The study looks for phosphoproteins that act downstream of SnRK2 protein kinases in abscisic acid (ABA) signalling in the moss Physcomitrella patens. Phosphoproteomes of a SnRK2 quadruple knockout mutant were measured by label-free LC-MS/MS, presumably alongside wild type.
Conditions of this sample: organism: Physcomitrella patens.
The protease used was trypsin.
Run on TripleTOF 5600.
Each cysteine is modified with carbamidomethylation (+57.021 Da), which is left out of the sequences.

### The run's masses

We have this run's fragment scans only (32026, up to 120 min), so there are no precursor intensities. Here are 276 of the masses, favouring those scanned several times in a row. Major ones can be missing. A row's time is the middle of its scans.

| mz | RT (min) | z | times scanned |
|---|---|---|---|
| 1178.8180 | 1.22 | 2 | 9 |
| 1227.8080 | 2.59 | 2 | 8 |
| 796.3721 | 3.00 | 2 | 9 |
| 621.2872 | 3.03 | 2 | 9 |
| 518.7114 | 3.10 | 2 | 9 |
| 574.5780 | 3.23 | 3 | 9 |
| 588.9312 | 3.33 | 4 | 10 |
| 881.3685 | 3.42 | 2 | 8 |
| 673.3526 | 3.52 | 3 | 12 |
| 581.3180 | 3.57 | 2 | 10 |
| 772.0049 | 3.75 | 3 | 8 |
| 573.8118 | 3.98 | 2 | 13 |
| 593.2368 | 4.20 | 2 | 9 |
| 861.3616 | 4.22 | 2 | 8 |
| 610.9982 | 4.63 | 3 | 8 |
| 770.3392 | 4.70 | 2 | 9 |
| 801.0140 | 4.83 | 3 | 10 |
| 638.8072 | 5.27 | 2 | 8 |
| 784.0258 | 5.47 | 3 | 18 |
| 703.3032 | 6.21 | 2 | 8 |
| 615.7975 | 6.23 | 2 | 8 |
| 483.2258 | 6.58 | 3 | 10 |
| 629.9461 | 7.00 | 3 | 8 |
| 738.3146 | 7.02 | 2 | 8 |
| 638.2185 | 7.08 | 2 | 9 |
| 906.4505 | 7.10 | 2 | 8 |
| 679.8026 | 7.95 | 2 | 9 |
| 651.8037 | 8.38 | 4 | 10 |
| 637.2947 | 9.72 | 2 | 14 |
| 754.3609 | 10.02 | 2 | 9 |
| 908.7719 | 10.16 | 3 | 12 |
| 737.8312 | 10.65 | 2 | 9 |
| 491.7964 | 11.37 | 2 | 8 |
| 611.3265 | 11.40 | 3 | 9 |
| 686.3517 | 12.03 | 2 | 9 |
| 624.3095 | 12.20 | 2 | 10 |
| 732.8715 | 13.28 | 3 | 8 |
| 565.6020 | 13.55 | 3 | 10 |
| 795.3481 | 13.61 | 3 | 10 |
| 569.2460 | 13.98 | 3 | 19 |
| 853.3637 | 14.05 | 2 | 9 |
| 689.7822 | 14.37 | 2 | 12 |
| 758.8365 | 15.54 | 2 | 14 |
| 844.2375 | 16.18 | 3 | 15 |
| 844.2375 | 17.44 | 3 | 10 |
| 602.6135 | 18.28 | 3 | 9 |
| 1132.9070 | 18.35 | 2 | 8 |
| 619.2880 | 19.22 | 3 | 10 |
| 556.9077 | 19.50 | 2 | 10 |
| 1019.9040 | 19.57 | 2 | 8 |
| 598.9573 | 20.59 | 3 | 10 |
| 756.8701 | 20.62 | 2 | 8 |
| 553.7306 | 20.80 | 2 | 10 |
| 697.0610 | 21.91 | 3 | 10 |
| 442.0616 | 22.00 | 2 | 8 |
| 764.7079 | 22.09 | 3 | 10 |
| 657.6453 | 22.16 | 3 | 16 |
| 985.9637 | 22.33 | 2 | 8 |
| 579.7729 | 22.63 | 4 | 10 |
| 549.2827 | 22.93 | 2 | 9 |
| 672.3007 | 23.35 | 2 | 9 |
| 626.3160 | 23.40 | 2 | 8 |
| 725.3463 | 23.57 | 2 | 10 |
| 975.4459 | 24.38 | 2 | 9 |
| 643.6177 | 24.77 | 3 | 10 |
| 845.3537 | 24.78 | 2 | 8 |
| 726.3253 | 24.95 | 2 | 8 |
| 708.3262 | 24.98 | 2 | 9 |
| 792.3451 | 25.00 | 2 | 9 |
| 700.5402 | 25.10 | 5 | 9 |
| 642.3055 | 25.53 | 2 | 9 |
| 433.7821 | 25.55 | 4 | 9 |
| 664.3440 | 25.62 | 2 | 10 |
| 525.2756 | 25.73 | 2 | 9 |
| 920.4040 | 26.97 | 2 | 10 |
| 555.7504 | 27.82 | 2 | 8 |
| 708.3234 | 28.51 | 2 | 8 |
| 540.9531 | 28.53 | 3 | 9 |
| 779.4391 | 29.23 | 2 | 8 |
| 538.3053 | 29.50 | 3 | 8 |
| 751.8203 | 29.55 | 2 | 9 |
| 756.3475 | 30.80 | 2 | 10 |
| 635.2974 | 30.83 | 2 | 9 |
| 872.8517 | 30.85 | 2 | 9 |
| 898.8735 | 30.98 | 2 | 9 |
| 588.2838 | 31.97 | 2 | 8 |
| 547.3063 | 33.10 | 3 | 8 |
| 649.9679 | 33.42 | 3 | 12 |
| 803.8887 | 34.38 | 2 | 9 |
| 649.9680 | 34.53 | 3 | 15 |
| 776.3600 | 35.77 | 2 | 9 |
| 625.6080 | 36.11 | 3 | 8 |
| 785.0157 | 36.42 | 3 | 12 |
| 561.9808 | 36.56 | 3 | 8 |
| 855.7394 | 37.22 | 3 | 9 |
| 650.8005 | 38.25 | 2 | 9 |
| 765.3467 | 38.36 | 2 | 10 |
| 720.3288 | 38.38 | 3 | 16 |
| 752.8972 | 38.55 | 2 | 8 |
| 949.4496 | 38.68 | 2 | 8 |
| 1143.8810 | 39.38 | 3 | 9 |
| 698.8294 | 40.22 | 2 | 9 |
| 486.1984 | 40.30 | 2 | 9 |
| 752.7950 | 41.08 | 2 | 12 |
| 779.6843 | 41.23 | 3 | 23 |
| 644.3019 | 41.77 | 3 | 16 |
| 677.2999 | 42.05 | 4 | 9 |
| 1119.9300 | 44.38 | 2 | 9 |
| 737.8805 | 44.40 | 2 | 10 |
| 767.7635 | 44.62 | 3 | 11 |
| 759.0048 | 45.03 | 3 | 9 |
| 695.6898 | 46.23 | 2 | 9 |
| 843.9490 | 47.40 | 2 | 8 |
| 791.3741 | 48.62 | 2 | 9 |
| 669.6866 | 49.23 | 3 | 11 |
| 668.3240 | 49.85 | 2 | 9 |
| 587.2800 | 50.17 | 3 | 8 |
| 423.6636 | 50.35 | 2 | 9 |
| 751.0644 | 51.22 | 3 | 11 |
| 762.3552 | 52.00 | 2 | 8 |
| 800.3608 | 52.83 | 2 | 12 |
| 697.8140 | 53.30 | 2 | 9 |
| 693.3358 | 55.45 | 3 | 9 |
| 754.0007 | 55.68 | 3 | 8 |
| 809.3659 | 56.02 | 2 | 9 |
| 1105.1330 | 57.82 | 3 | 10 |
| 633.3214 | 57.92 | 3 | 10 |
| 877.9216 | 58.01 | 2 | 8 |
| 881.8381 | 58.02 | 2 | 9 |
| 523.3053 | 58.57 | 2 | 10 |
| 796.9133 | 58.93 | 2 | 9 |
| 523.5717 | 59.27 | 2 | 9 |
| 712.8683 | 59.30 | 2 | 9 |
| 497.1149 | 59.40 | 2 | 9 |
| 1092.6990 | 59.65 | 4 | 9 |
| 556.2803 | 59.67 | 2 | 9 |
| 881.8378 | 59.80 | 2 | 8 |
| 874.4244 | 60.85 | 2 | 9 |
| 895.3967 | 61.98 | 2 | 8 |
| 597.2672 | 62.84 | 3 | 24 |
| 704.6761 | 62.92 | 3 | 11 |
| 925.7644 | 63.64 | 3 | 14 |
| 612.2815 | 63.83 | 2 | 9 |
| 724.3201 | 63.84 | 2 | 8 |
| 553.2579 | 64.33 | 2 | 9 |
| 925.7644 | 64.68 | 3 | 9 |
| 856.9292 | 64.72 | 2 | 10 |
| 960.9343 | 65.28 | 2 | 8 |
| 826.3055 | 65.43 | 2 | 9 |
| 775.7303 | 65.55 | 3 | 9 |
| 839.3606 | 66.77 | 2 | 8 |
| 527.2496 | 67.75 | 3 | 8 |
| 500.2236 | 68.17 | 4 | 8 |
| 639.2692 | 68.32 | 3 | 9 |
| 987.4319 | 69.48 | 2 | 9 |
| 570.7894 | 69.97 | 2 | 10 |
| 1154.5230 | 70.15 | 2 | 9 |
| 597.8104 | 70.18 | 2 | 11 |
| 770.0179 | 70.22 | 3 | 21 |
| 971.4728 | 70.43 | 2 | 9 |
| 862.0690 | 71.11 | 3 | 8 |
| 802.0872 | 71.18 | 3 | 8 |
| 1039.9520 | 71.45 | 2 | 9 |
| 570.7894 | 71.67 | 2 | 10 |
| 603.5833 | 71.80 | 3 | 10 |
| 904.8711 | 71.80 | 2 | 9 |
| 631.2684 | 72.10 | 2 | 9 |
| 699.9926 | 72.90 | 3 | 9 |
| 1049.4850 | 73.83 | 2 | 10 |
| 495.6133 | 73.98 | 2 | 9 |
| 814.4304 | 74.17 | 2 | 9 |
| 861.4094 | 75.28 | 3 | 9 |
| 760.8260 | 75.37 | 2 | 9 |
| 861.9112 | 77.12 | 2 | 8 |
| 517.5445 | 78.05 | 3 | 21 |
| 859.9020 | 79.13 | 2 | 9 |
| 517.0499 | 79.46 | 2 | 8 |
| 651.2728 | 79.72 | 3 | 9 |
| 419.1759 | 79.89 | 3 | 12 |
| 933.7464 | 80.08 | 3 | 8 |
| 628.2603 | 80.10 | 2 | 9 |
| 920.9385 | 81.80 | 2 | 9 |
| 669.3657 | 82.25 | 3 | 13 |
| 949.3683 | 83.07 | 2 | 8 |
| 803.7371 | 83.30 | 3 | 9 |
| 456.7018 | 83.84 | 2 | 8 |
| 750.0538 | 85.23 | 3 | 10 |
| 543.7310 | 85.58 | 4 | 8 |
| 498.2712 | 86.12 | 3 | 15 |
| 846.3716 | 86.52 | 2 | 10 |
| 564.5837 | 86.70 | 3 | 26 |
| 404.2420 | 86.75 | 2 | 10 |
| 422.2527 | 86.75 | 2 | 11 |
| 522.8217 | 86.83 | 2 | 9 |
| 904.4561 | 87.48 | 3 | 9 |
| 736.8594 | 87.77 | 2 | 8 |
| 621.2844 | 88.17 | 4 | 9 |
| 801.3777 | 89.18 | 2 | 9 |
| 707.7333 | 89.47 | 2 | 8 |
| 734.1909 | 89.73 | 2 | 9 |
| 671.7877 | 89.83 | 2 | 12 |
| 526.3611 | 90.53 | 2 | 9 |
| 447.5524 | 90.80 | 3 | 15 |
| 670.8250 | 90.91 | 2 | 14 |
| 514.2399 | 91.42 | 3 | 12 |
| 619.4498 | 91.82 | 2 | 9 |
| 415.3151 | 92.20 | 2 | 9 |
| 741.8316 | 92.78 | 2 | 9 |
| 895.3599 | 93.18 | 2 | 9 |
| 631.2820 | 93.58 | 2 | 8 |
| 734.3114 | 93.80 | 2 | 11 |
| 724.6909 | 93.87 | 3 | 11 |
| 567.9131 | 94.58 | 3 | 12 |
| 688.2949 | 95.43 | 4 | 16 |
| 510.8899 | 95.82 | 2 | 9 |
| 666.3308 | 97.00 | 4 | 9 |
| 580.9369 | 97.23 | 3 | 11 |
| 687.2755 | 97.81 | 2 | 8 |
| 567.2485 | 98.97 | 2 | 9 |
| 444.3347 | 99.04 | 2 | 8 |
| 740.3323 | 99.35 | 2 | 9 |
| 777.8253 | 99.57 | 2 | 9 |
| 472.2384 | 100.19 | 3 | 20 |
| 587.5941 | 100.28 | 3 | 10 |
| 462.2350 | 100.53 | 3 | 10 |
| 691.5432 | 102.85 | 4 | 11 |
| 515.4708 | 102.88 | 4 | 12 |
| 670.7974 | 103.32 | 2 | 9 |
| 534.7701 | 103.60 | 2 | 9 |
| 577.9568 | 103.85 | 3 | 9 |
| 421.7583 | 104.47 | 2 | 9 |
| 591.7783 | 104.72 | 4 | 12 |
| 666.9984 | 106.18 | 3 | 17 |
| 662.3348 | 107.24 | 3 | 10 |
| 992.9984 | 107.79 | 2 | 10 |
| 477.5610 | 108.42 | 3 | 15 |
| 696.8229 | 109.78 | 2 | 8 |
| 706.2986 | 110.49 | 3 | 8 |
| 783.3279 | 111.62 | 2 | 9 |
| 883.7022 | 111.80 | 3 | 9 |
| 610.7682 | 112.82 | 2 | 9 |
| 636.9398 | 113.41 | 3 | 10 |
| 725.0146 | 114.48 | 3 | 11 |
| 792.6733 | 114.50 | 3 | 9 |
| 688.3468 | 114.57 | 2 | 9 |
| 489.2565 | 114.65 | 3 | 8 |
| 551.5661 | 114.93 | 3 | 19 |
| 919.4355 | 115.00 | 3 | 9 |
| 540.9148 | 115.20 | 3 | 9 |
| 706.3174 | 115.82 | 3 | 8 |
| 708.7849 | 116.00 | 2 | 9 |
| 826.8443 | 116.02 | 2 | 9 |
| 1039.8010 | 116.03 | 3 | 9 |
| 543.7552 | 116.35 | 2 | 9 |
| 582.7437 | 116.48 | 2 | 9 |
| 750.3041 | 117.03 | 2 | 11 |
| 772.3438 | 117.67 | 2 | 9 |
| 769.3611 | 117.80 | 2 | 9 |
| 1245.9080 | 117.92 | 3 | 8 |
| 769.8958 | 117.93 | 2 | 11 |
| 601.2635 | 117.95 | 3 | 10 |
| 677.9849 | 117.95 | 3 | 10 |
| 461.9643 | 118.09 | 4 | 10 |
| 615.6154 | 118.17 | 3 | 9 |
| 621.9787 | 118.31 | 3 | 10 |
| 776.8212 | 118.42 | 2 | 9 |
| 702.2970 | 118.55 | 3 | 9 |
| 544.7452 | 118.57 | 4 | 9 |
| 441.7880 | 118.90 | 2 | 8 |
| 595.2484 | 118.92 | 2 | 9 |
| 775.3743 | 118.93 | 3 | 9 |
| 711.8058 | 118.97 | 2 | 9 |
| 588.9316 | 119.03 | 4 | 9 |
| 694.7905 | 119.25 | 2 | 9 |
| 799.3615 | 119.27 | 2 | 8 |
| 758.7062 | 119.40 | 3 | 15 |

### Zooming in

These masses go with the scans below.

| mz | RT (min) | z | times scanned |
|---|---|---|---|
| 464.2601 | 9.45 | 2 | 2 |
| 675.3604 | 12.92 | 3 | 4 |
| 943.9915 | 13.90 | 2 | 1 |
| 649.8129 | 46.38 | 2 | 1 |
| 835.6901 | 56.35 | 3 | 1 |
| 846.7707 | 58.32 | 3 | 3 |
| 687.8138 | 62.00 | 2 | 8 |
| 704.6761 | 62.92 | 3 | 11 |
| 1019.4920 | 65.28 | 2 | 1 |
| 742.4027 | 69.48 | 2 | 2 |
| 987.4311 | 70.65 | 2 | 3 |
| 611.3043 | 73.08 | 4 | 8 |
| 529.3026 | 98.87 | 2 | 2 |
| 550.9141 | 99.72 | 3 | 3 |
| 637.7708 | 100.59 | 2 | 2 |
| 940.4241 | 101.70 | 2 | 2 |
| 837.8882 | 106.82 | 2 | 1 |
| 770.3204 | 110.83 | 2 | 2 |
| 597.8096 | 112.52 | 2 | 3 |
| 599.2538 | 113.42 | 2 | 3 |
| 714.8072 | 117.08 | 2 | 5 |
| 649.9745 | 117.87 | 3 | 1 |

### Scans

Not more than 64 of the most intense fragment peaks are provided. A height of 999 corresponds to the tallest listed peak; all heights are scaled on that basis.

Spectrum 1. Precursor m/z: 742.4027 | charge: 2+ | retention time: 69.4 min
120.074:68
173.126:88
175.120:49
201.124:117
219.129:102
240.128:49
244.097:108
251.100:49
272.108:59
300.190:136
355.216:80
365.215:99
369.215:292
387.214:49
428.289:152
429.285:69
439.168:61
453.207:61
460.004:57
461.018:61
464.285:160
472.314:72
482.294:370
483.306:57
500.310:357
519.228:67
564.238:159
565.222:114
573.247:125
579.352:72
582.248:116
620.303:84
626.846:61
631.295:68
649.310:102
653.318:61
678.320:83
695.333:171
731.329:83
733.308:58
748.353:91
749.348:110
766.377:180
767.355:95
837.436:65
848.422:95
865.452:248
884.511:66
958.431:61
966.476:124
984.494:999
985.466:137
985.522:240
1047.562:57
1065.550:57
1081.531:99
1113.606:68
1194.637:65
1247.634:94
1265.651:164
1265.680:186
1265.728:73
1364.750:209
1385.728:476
Shortlist:
1. TVVSIPNGPSELAVT | 0.99
Peaks accounted for: 173.13 a2; 201.12 b2; 300.19 b3; 369.22 b4-18; 453.21 internal PNGPS; 472.31 a5; 482.29 b5-18; 500.31 b5; 579.35 b6-18; 966.48 y10-18; 984.49 y10; 1194.64 b12; 1265.68 b13; 1364.75 b14

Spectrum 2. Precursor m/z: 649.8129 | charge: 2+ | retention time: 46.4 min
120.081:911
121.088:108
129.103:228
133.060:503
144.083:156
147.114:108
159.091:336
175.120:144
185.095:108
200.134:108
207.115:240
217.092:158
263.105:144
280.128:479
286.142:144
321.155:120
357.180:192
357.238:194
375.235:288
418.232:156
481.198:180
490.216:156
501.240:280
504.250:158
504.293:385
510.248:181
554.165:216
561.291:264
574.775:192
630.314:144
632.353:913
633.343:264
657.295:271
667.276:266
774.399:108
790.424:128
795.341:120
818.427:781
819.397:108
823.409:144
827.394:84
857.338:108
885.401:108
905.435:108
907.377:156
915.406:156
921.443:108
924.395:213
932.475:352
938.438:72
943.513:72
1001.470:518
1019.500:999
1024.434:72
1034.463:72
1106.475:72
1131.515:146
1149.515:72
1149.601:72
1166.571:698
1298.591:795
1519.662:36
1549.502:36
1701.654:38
Shortlist:
1. KFVEGAWNSFN | 0.99
Peaks accounted for: 120.08 imm. F; 133.06 y1; 159.09 imm. W; 263.11 y2-17; 280.13 y2; 375.24 b3; 481.20 y4; 501.24 b9-18^2+; 510.25 b9^2+; 574.78 b10-18^2+; 667.28 y5; 790.42 a7; 795.34 y7; 818.43 b7; 924.40 y8; 932.48 b8; 1001.47 b9-18; 1019.50 b9; 1149.52 b10-17; 1166.57 b10

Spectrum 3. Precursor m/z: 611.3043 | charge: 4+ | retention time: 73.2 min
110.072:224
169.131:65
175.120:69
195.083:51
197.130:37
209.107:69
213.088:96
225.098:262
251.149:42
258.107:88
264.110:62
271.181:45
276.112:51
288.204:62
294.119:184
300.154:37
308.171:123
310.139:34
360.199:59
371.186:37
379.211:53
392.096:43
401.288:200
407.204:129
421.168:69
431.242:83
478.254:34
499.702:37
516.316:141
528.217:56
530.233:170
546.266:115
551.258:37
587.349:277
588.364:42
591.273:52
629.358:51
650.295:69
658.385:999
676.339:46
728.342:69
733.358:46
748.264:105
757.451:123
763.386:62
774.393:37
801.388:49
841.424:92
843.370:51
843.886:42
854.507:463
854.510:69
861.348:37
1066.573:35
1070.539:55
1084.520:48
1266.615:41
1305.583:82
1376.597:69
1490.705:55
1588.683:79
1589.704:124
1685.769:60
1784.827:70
Shortlist:
1. SHS[Phospho]IAGDLHGIHAPDPVAADILR | 0.95
Peaks accounted for: 110.07 imm. H; 175.12 y1; 213.09 internal PD; 225.10 b2; 251.15 internal LH; 258.11 internal AAD; 271.18 y2-17; 288.20 y2; 294.12 b3-98; 300.15 internal ADI; 308.17 internal LHG; 310.14 internal PDP; 392.10 b3; 401.29 y3; 407.20 b4-98; 499.70 b9^2+; 516.32 y4; 528.22 b10^2+; 530.23 b15^3+; 587.35 y5; 650.30 b7-98; 658.39 y6; 728.34 b14-18^2+; 748.26 b7; 757.45 y7; 763.39 b8-98; 843.37 b16^2+; 854.51 y8; 861.35 b8; 1066.57 y10; 1070.54 b11-98; 1305.58 b12; 1376.60 b13; 1490.71 b15-98; 1588.68 b15; 1685.77 b16; 1784.83 b17

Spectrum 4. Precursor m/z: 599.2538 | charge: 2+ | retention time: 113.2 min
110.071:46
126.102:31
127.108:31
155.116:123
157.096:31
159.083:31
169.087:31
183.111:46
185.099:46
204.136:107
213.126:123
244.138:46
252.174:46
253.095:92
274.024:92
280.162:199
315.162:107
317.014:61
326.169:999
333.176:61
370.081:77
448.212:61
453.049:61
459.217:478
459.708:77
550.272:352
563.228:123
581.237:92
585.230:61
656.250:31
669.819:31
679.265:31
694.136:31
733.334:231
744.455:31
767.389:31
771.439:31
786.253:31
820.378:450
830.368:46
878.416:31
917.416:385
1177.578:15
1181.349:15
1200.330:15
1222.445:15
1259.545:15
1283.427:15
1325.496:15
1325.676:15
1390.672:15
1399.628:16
Shortlist:
1. S[Phospho]LPSGLDDEGK | 0.99
Peaks accounted for: 183.11 b2-98; 204.14 y2; 253.10 a2; 280.16 b3-98; 315.16 y3-18; 333.18 y3; 448.21 y4; 459.22 y9^2+; 550.27 p-98^2+; 563.23 y5; 733.33 y7; 820.38 y8; 917.42 y9

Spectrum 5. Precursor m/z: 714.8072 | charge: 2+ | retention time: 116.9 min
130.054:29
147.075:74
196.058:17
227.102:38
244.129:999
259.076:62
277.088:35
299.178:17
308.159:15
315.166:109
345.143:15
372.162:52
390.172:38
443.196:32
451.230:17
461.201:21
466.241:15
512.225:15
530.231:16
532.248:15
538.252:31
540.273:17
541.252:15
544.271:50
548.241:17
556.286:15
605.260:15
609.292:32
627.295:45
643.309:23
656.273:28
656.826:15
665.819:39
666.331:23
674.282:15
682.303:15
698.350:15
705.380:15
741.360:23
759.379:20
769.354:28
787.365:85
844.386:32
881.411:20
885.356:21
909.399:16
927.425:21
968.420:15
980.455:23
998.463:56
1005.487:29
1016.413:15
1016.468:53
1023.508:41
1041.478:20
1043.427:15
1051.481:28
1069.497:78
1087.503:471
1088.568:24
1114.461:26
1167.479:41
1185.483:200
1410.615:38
Shortlist:
1. EM[Oxidation]LASGS[Phospho]IGTAAPQ | 0.98
Peaks accounted for: 147.08 y1; 227.10 y2-17; 244.13 y2; 259.08 b2-18; 277.09 b2; 315.17 y3; 372.16 b3-18; 390.17 b3; 443.20 b4-18; 461.20 b4; 530.23 b5-18; 544.27 y6; 548.24 b5; 605.26 b6; 665.82 p-98^2+; 674.28 b7-98; 787.37 b8-98; 844.39 b9-98; 885.36 b8; 968.42 y10; 1016.47 b11-98; 1043.43 b10; 1087.50 b12-98; 1114.46 b11; 1167.48 b12-18; 1185.48 b12

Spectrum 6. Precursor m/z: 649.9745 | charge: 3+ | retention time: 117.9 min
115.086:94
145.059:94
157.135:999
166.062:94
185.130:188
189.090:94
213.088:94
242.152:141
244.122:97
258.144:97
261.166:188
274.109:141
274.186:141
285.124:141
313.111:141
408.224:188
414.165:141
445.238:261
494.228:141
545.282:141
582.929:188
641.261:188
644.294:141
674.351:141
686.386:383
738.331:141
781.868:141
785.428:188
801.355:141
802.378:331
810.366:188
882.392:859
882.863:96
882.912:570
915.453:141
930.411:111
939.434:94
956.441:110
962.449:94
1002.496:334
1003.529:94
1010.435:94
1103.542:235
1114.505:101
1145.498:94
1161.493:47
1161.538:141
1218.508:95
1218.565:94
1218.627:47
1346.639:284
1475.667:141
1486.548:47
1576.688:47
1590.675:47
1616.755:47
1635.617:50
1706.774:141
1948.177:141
Shortlist:
1. AIGSGSEGADTSLQEHFNK | 0.99
Peaks accounted for: 145.06 internal GS; 157.14 a2; 185.13 b2; 242.15 b3; 258.14 internal IGS; 408.22 y3; 545.28 y4; 644.29 p-17^3+; 738.33 y13^2+; 781.87 y14^2+; 801.36 y15-18^2+; 802.38 y6; 810.37 y15^2+; 882.39 y17^2+; 915.45 y7; 930.41 y18-17^2+; 1002.50 y8; 1103.54 y9; 1218.57 y10; 1346.64 y12; 1475.67 y13; 1706.77 y16

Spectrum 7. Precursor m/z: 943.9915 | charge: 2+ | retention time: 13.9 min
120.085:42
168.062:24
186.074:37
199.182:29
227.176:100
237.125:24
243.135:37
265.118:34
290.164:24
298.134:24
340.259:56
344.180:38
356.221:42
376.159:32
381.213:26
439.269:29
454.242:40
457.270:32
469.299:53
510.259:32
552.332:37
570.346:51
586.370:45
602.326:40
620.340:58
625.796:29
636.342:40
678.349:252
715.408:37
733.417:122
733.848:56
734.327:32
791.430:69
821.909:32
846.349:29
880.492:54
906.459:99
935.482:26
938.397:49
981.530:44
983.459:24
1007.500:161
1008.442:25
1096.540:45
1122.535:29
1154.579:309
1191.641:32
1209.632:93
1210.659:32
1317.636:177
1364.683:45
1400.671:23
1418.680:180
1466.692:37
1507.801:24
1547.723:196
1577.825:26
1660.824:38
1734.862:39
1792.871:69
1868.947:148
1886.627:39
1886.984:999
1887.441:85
Shortlist:
1. LLLETYFTDLPAEAYK | 0.99
Peaks accounted for: 199.18 a2; 227.18 b2; 237.13 internal TY-28; 243.14 internal LE; 265.12 internal TY; 340.26 b3; 344.18 internal LET; 356.22 internal LLE; 381.21 y3; 469.30 b4; 510.26 y4; 552.33 b5-18; 570.35 b5; 678.35 y6; 715.41 b6-18; 733.42 b6; 791.43 y7; 821.91 y14-18^2+; 880.49 b7; 906.46 y8; 935.48 p-17^2+; 981.53 b8; 1007.50 y9; 1096.54 b9; 1154.58 y10; 1191.64 b10-18; 1209.63 b10; 1317.64 y11; 1400.67 y12-18; 1418.68 y12; 1547.72 y13; 1577.83 b14; 1660.82 y14; 1886.98 p

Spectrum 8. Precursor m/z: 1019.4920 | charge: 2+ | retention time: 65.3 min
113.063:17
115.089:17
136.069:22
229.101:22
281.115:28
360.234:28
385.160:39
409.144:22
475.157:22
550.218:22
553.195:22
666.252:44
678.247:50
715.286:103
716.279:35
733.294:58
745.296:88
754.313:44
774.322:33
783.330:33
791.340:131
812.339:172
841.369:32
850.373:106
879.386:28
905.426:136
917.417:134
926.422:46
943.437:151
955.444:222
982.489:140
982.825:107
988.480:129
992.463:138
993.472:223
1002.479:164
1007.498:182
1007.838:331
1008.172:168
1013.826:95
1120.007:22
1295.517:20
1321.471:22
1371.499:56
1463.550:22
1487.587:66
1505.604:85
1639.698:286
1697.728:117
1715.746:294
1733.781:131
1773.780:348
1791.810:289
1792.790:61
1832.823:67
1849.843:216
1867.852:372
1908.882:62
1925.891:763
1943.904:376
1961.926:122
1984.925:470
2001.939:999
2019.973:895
Shortlist: unassigned

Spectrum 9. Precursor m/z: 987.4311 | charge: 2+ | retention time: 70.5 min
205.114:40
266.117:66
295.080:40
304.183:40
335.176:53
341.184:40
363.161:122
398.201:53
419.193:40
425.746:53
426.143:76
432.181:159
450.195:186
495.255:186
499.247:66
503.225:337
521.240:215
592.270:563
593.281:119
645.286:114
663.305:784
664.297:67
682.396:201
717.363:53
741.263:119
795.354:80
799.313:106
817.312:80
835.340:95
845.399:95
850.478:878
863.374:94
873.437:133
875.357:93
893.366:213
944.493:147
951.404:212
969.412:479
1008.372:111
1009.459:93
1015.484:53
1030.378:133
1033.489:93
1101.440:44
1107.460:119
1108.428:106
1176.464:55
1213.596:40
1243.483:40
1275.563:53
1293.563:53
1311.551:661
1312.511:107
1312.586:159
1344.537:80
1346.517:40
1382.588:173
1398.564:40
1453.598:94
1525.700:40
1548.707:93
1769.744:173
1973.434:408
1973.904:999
Shortlist:
1. [Gln->pyro-Glu]-QGPPSAAAPIAS[Phospho]PM[Oxidation]AEDVSV | 0.99
Peaks accounted for: 205.11 y2; 266.12 b3; 304.18 y3; 363.16 b4; 398.20 internal PSAAA; 432.18 b5-18; 450.20 b5; 495.26 internal PPSAAA; 503.23 b6-18; 521.24 b6; 592.27 b7; 663.31 b8; 863.37 y8; 873.44 b10; 944.49 b11; 1030.38 y9; 1213.60 y12-98; 1293.56 y12-18; 1311.55 y12; 1382.59 y13; 1769.74 b18

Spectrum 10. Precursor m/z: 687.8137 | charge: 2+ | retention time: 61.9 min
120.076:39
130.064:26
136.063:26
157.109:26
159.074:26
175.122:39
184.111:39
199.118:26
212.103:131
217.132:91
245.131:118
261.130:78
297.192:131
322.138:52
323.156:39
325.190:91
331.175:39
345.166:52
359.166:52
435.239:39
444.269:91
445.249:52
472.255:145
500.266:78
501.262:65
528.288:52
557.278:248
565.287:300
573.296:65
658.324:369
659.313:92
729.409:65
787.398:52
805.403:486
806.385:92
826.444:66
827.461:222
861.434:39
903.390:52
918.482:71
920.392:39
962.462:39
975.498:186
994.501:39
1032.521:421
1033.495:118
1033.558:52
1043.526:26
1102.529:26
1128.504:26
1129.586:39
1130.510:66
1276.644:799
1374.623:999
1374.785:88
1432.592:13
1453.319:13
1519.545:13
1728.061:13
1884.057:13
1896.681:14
Shortlist:
1. FPGGLFTGGQAS[Phospho]R | 0.99
Peaks accounted for: 157.11 y1-18; 175.12 y1; 212.10 internal PGG; 217.13 a2; 245.13 b2; 325.19 internal PGGL; 331.18 a4; 359.17 b4; 472.26 b5; 500.27 y5-98; 557.28 y6-98; 565.29 y12-98^2+; 658.32 y7-98; 805.40 y8-98; 903.39 y8; 918.48 y9-98; 962.46 b10; 975.50 y10-98; 1032.52 y11-98; 1033.50 b11; 1102.53 b12-98; 1129.59 y12-98; 1130.51 y11; 1374.62 p

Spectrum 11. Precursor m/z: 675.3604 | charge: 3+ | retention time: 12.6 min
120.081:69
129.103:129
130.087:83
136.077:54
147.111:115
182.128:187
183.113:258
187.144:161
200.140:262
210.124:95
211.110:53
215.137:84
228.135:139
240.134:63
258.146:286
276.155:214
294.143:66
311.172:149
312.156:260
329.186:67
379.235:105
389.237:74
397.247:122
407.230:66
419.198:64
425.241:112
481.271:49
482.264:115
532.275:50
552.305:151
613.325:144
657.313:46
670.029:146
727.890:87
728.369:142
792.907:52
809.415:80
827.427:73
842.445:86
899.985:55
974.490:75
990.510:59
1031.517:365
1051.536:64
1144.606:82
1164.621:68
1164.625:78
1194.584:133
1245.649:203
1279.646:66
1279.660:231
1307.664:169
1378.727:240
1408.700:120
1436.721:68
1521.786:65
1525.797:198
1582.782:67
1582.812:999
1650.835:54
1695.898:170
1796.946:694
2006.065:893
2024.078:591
Shortlist:
1. QVTLGFVDLLRDDYIEK | 0.99
Peaks accounted for: 120.08 imm. F; 129.10 y1-18; 130.09 y1-17; 136.08 imm. Y; 147.11 y1; 187.14 internal TL-28; 200.14 a2; 210.12 b2-18; 211.11 b2-17; 215.14 internal TL; 228.14 b2; 258.15 y2-18; 276.16 y2; 311.17 b3-18; 312.16 b3-17; 329.19 b3; 389.24 y3; 425.24 b4-17; 481.27 b5-18; 482.26 b5-17; 552.31 y4; 727.89 b13-18^2+; 728.37 b13-17^2+; 809.42 b14-18^2+; 842.45 b8-18; 1051.54 y8; 1164.63 y9; 1279.65 y10; 1378.73 y11; 1525.80 y12; 1582.81 y13; 1695.90 y14; 1796.95 y15; 2024.08 p

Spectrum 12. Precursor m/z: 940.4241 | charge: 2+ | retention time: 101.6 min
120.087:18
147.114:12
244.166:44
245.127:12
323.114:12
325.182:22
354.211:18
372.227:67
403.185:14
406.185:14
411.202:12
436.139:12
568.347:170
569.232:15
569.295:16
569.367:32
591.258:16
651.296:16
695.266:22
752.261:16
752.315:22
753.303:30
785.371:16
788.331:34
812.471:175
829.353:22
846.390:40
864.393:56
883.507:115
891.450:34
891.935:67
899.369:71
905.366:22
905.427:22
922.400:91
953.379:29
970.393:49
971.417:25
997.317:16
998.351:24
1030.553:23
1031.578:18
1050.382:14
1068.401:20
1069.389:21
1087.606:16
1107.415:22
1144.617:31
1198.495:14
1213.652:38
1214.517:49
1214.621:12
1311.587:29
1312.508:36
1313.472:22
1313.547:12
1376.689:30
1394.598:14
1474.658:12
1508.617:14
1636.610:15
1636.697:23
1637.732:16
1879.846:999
Shortlist:
1. SGFNYS[Phospho]GGFAPFPVQPK | 0.98
Peaks accounted for: 147.11 y1; 244.17 y2; 372.23 y3; 568.35 y5; 569.23 b5; 695.27 b7-98; 812.47 y7; 883.51 y8; 891.45 p-98^2+; 899.37 b9-98; 970.39 b10-98; 1030.55 y9; 1050.38 b10-18; 1068.40 b10; 1087.61 y10; 1144.62 y11; 1213.65 y12-98; 1214.52 b12-98; 1311.59 y12; 1312.51 b12; 1376.69 y13-98; 1474.66 y13; 1508.62 b14; 1636.70 b15; 1879.85 p

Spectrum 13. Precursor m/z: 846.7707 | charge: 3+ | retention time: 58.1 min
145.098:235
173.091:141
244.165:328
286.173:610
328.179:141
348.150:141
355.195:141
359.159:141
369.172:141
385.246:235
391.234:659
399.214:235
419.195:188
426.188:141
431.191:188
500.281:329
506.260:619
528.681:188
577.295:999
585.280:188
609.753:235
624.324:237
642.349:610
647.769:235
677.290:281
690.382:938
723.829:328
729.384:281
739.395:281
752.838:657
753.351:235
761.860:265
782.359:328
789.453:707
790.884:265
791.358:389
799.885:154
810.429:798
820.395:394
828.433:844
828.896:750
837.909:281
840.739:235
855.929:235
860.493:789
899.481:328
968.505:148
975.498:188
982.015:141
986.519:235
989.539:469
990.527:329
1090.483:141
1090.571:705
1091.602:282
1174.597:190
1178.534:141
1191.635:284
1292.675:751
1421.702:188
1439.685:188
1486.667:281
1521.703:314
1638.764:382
Shortlist:
1. TALVDAASVASLM[Oxidation]TTTEAVIADFPK | 0.99
Peaks accounted for: 145.10 a2; 173.09 b2; 244.17 y2; 286.17 b3; 385.25 b4; 391.23 y3; 419.20 internal ASLM[Oxidation]; 431.19 internal ADFP; 500.28 b5; 506.26 y4; 577.30 y5; 624.32 b7-18; 642.35 b7; 690.38 y6; 729.38 b8; 789.45 y7; 810.43 b9-18; 828.43 b9; 855.93 y16^2+; 860.49 y8; 899.48 b10; 968.51 b11-18; 975.50 y19-18^2+; 986.52 b11; 989.54 y9; 1090.57 y10; 1174.60 y11-17; 1191.64 y11; 1292.68 y12; 1421.70 y13-18; 1439.69 y13

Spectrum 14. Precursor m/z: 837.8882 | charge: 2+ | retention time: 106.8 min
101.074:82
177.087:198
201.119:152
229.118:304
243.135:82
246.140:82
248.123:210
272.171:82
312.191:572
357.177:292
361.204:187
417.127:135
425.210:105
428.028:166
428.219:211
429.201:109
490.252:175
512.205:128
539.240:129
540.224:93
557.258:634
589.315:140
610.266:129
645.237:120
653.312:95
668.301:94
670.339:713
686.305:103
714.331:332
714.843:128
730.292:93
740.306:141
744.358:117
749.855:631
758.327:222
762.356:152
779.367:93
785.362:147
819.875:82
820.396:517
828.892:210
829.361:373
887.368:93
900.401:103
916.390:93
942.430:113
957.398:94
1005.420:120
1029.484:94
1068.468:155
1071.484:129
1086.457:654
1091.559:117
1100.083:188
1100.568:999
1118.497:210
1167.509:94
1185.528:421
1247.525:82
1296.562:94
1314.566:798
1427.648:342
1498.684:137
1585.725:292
Shortlist:
1. DLQAEIDDGEVEIASA | 0.99
Peaks accounted for: 177.09 y2; 229.12 b2; 243.14 internal EI; 248.12 y3; 357.18 b3; 361.20 y4; 417.13 internal DDGE; 428.22 b4; 490.25 y5; 539.24 b5-18; 540.22 b5-17; 557.26 b5; 589.32 y6; 653.31 b6-17; 670.34 b6; 785.36 b7; 828.89 p-18^2+; 829.36 p-17^2+; 900.40 b8; 957.40 b9; 1005.42 y10; 1068.47 b10-18; 1086.46 b10; 1167.51 b11-18; 1185.53 b11; 1296.56 b12-18; 1314.57 b12; 1427.65 b13; 1498.68 b14; 1585.73 b15

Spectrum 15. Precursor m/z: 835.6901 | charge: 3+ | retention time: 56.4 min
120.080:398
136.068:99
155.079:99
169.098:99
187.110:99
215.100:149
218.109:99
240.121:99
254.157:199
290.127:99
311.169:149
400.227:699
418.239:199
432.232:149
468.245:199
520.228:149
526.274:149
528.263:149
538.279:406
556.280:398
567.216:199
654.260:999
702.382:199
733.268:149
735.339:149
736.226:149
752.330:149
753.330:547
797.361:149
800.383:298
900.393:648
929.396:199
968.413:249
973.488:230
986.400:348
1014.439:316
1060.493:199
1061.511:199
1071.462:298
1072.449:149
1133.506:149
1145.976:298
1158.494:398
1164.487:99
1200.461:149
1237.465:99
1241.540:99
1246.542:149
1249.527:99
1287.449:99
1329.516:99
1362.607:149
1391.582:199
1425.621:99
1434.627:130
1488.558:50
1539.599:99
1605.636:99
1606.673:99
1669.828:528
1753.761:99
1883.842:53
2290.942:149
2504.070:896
Shortlist:
1. DVPGVGSGTEDEGFSGGGFVSS[Phospho]PQR | 0.85
2. something else | 0.15
Peaks accounted for: 120.08 imm. F; 187.11 a2; 215.10 b2; 311.17 internal PGVG; 400.23 y3; 468.25 b5; 556.28 y5-98; 654.26 y5; 753.33 y6; 900.39 y7; 973.49 y10-98; 1014.44 b11; 1071.46 y10; 1145.98 y23^2+; 1158.49 y11; 1362.61 y13; 1434.63 b15; 1605.64 b18; 1606.67 y15; 2290.94 y23

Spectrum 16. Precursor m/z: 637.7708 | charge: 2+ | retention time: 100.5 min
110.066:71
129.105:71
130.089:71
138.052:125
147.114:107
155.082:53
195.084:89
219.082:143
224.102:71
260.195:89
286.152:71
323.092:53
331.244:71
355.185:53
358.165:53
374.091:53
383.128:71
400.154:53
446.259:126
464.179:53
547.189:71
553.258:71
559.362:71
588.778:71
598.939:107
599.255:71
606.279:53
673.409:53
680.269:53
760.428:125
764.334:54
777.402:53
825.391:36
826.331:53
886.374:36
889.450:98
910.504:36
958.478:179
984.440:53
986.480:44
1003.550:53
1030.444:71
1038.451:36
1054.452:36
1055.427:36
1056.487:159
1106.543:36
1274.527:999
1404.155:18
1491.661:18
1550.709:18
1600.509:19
Shortlist:
1. AM[Oxidation]S[Phospho]ESNIDALK | 0.98
Peaks accounted for: 147.11 y1; 155.08 b2-64; 219.08 b2; 260.20 y2; 446.26 y4; 553.26 y10-98^2+; 588.78 p-98^2+; 760.43 y7; 889.45 y8; 958.48 y9-98; 1030.44 b10-98; 1038.45 y9-18

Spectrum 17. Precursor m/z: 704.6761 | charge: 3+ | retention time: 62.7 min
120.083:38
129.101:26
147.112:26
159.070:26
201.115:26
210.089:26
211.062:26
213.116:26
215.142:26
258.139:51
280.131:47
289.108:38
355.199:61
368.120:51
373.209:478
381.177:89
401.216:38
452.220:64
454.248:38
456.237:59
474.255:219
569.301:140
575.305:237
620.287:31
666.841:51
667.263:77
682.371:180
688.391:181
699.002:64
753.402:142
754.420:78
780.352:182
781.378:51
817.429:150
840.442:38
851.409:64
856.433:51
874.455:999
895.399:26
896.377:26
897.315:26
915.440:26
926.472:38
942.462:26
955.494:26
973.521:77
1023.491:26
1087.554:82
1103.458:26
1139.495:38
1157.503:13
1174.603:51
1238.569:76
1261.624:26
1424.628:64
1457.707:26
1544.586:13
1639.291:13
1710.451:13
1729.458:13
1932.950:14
Shortlist:
1. VESS[Phospho]LALASSNVGEITTPEK | 0.60
2. VES[Phospho]SLALASSNVGEITTPEK | 0.40
Same sequence; the site is what is uncertain.
Fragments explained for the first candidate: 129.10 y1-18; 147.11 y1; 355.20 y3-18; 368.12 internal SS[Phospho]L; 373.21 y3; 456.24 y4-18; 474.26 y4; 569.30 b6-98; 575.31 y5; 666.84 y13^2+; 667.26 b6; 682.37 b7-98; 688.39 y6; 699.00 p-17^3+; 753.40 b8-98; 780.35 b7; 817.43 y7; 840.44 b9-98; 856.43 y8-18; 874.46 y8; 942.46 y18^2+; 955.49 y9-18; 973.52 y9; 1087.55 y10; 1139.50 b11; 1174.60 y11; 1238.57 b12; 1261.62 y12; 1424.63 b14

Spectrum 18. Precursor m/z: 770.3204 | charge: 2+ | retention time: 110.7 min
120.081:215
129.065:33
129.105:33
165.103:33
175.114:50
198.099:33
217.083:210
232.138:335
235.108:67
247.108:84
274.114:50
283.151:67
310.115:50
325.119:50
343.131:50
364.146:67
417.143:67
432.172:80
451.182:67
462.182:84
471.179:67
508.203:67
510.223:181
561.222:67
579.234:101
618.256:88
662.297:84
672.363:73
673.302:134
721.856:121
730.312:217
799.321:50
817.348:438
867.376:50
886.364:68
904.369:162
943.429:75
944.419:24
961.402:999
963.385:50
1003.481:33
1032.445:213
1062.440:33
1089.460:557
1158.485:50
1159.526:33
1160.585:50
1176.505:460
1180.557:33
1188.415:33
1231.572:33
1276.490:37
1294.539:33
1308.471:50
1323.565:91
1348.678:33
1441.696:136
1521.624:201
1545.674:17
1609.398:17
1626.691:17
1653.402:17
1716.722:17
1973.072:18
Shortlist:
1. TN[Deamidated]FSGAGSSGYYDGR | 0.98
Peaks accounted for: 120.08 imm. F; 129.07 internal GA; 217.08 b2; 232.14 y2; 235.11 internal FS; 364.15 b3; 451.18 b4; 508.20 b5; 510.22 y4; 561.22 b6-18; 579.23 b6; 618.26 b7-18; 662.30 y13^2+; 673.30 y5; 730.31 y6; 799.32 y7-18; 817.35 y7; 886.36 y8-18; 904.37 y8; 961.40 y9; 1032.45 y10; 1089.46 y11; 1158.49 y12-18; 1176.51 y12; 1323.57 y13

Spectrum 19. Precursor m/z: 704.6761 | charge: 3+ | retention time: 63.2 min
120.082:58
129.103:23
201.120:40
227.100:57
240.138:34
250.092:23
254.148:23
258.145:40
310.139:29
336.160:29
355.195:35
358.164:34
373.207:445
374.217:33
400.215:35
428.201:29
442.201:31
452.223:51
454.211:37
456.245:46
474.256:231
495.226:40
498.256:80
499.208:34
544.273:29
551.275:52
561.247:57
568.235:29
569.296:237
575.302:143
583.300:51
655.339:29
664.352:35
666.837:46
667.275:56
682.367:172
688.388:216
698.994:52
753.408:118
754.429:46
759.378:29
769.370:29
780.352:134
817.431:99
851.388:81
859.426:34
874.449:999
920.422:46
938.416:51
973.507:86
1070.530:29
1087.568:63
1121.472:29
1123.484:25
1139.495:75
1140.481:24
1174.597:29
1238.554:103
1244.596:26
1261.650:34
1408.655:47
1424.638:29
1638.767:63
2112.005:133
Shortlist:
1. VESS[Phospho]LALASSNVGEITTPEK | 0.55
2. VES[Phospho]SLALASSNVGEITTPEK | 0.40
Same sequence; the site is what is uncertain.
Fragments explained for the first candidate: 129.10 y1-18; 201.12 a2; 258.15 y2-18; 355.20 y3-18; 373.21 y3; 400.22 y7-18^2+; 456.25 y4-18; 474.26 y4; 498.26 b5-98; 569.30 b6-98; 575.30 y5; 666.84 y13^2+; 667.28 b6; 682.37 b7-98; 688.39 y6; 698.99 p-17^3+; 753.41 b8-98; 780.35 b7; 817.43 y7; 851.39 b8; 874.45 y8; 920.42 b9-18; 938.42 b9; 973.51 y9; 1070.53 y10-17; 1087.57 y10; 1121.47 b11-18; 1139.50 b11; 1174.60 y11; 1238.55 b12; 1244.60 y12-17; 1261.65 y12; 1424.64 b14; 1638.77 b16; 2112.01 p

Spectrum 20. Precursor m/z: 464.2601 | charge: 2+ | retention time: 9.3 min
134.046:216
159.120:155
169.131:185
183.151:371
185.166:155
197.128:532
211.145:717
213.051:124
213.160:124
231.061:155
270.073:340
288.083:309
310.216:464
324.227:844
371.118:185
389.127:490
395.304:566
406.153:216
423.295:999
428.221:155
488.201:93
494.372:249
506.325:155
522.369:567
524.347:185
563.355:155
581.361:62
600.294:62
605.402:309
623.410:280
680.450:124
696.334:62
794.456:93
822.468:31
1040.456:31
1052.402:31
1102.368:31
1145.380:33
Shortlist:
1. VPIIVTGND | 0.90
2. VPLIVTGND | 0.05
Leucine and isoleucine cannot be told apart here.
Fragments explained for the first candidate: 134.05 y1; 169.13 a2; 185.17 internal IV-28; 197.13 b2; 211.15 internal PI; 213.16 internal IV; 231.06 y2-17; 288.08 y3-17; 310.22 b3; 324.23 internal PII; 389.13 y4-17; 406.15 y4; 423.30 b4; 488.20 y5-17; 522.37 b5; 581.36 internal PIIVTG; 600.29 y6-18; 605.40 b6-18; 623.41 b6

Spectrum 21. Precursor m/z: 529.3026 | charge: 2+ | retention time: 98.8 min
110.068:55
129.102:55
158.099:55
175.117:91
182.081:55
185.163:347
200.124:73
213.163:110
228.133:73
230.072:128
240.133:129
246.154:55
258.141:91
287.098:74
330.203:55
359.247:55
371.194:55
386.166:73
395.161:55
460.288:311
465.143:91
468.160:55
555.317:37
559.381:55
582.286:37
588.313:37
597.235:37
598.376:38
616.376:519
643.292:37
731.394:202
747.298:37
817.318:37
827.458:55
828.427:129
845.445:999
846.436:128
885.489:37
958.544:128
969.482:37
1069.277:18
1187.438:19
Shortlist:
1. VINDGVTIAR | 0.25
2. something else | 0.75
Peaks accounted for: 175.12 y1; 185.16 a2; 213.16 b2; 228.13 internal IN; 246.15 y2; 287.10 internal NDG; 359.25 y3; 386.17 internal NDGV; 460.29 y4; 598.38 y6-18; 616.38 y6; 731.39 y7; 828.43 y8-17; 845.45 y8; 958.54 y9

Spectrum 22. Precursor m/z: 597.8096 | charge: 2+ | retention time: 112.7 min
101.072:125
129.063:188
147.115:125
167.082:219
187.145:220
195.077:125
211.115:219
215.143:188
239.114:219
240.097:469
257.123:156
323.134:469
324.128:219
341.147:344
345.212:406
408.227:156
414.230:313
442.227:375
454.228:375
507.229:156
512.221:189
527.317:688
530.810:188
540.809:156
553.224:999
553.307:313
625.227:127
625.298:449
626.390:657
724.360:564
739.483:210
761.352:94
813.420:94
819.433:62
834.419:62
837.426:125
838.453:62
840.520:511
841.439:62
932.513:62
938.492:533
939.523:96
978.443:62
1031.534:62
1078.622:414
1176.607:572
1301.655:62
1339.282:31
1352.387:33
Shortlist:
1. QQTLVLS[Phospho]PTK | 0.98
Peaks accounted for: 101.07 a1; 147.12 y1; 239.11 b2-18; 240.10 b2-17; 257.12 b2; 341.15 b3-17; 345.21 y3; 414.23 y4-98; 454.23 b4-17; 527.32 y5-98; 625.30 y5; 626.39 y6-98; 724.36 y6; 819.43 y7-18; 840.52 y8-98; 938.49 y8

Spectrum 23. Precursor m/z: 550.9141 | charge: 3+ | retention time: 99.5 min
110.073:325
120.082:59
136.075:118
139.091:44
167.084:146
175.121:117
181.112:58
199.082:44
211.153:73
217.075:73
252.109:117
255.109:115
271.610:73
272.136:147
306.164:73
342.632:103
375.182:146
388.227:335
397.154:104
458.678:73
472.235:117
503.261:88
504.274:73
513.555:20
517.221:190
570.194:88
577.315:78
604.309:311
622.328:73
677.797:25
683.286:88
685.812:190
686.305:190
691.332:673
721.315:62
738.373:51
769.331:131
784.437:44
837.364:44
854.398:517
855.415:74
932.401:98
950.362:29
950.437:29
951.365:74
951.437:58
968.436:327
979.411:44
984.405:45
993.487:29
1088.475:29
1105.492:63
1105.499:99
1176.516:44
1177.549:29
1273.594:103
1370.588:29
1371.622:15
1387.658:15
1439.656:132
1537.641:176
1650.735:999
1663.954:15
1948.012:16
Shortlist:
1. IPS[Phospho]PAHNYSTDVNR | 0.99
Peaks accounted for: 110.07 imm. H; 136.08 imm. Y; 175.12 y1; 252.11 internal HN; 272.14 y2-17; 388.23 y3; 503.26 y4; 604.31 y5; 683.29 b6; 691.33 y6; 769.33 y13^2+; 837.36 y7-17; 854.40 y7; 950.44 y8-18; 968.44 y8; 1088.48 y9-17; 1105.50 y9; 1176.52 y10; 1273.59 y11; 1439.66 y13-98; 1537.64 y13

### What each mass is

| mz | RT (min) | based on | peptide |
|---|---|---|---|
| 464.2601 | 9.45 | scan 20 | VPIIVTGND |
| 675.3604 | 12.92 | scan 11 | QVTLGFVDLLRDDYIEK |
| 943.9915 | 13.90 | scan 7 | LLLETYFTDLPAEAYK |
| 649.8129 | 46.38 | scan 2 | KFVEGAWNSFN |
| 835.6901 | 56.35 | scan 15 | DVPGVGSGTEDEGFSGGGFVSS[Phospho]PQR |
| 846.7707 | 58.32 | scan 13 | TALVDAASVASLM[Oxidation]TTTEAVIADFPK |
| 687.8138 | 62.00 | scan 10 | FPGGLFTGGQAS[Phospho]R |
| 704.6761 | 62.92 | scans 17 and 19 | VESS[Phospho]LALASSNVGEITTPEK (site uncertain) |
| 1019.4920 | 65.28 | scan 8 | unknown |
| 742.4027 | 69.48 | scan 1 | TVVSIPNGPSELAVT |
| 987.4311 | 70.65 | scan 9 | [Gln->pyro-Glu]-QGPPSAAAPIAS[Phospho]PM[Oxidation]AEDVSV |
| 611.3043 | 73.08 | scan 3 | SHS[Phospho]IAGDLHGIHAPDPVAADILR |
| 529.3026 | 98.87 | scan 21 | VINDGVTIAR (only a guess) |
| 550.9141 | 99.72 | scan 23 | IPS[Phospho]PAHNYSTDVNR |
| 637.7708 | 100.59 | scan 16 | AM[Oxidation]S[Phospho]ESNIDALK |
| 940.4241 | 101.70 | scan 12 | SGFNYS[Phospho]GGFAPFPVQPK |
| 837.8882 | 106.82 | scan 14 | DLQAEIDDGEVEIASA |
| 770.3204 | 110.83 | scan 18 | TN[Deamidated]FSGAGSSGYYDGR |
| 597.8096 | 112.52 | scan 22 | QQTLVLS[Phospho]PTK |
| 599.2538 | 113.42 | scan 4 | S[Phospho]LPSGLDDEGK |
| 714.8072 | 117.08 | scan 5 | EM[Oxidation]LASGS[Phospho]IGTAAPQ |
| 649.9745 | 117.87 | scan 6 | AIGSGSEGADTSLQEHFNK |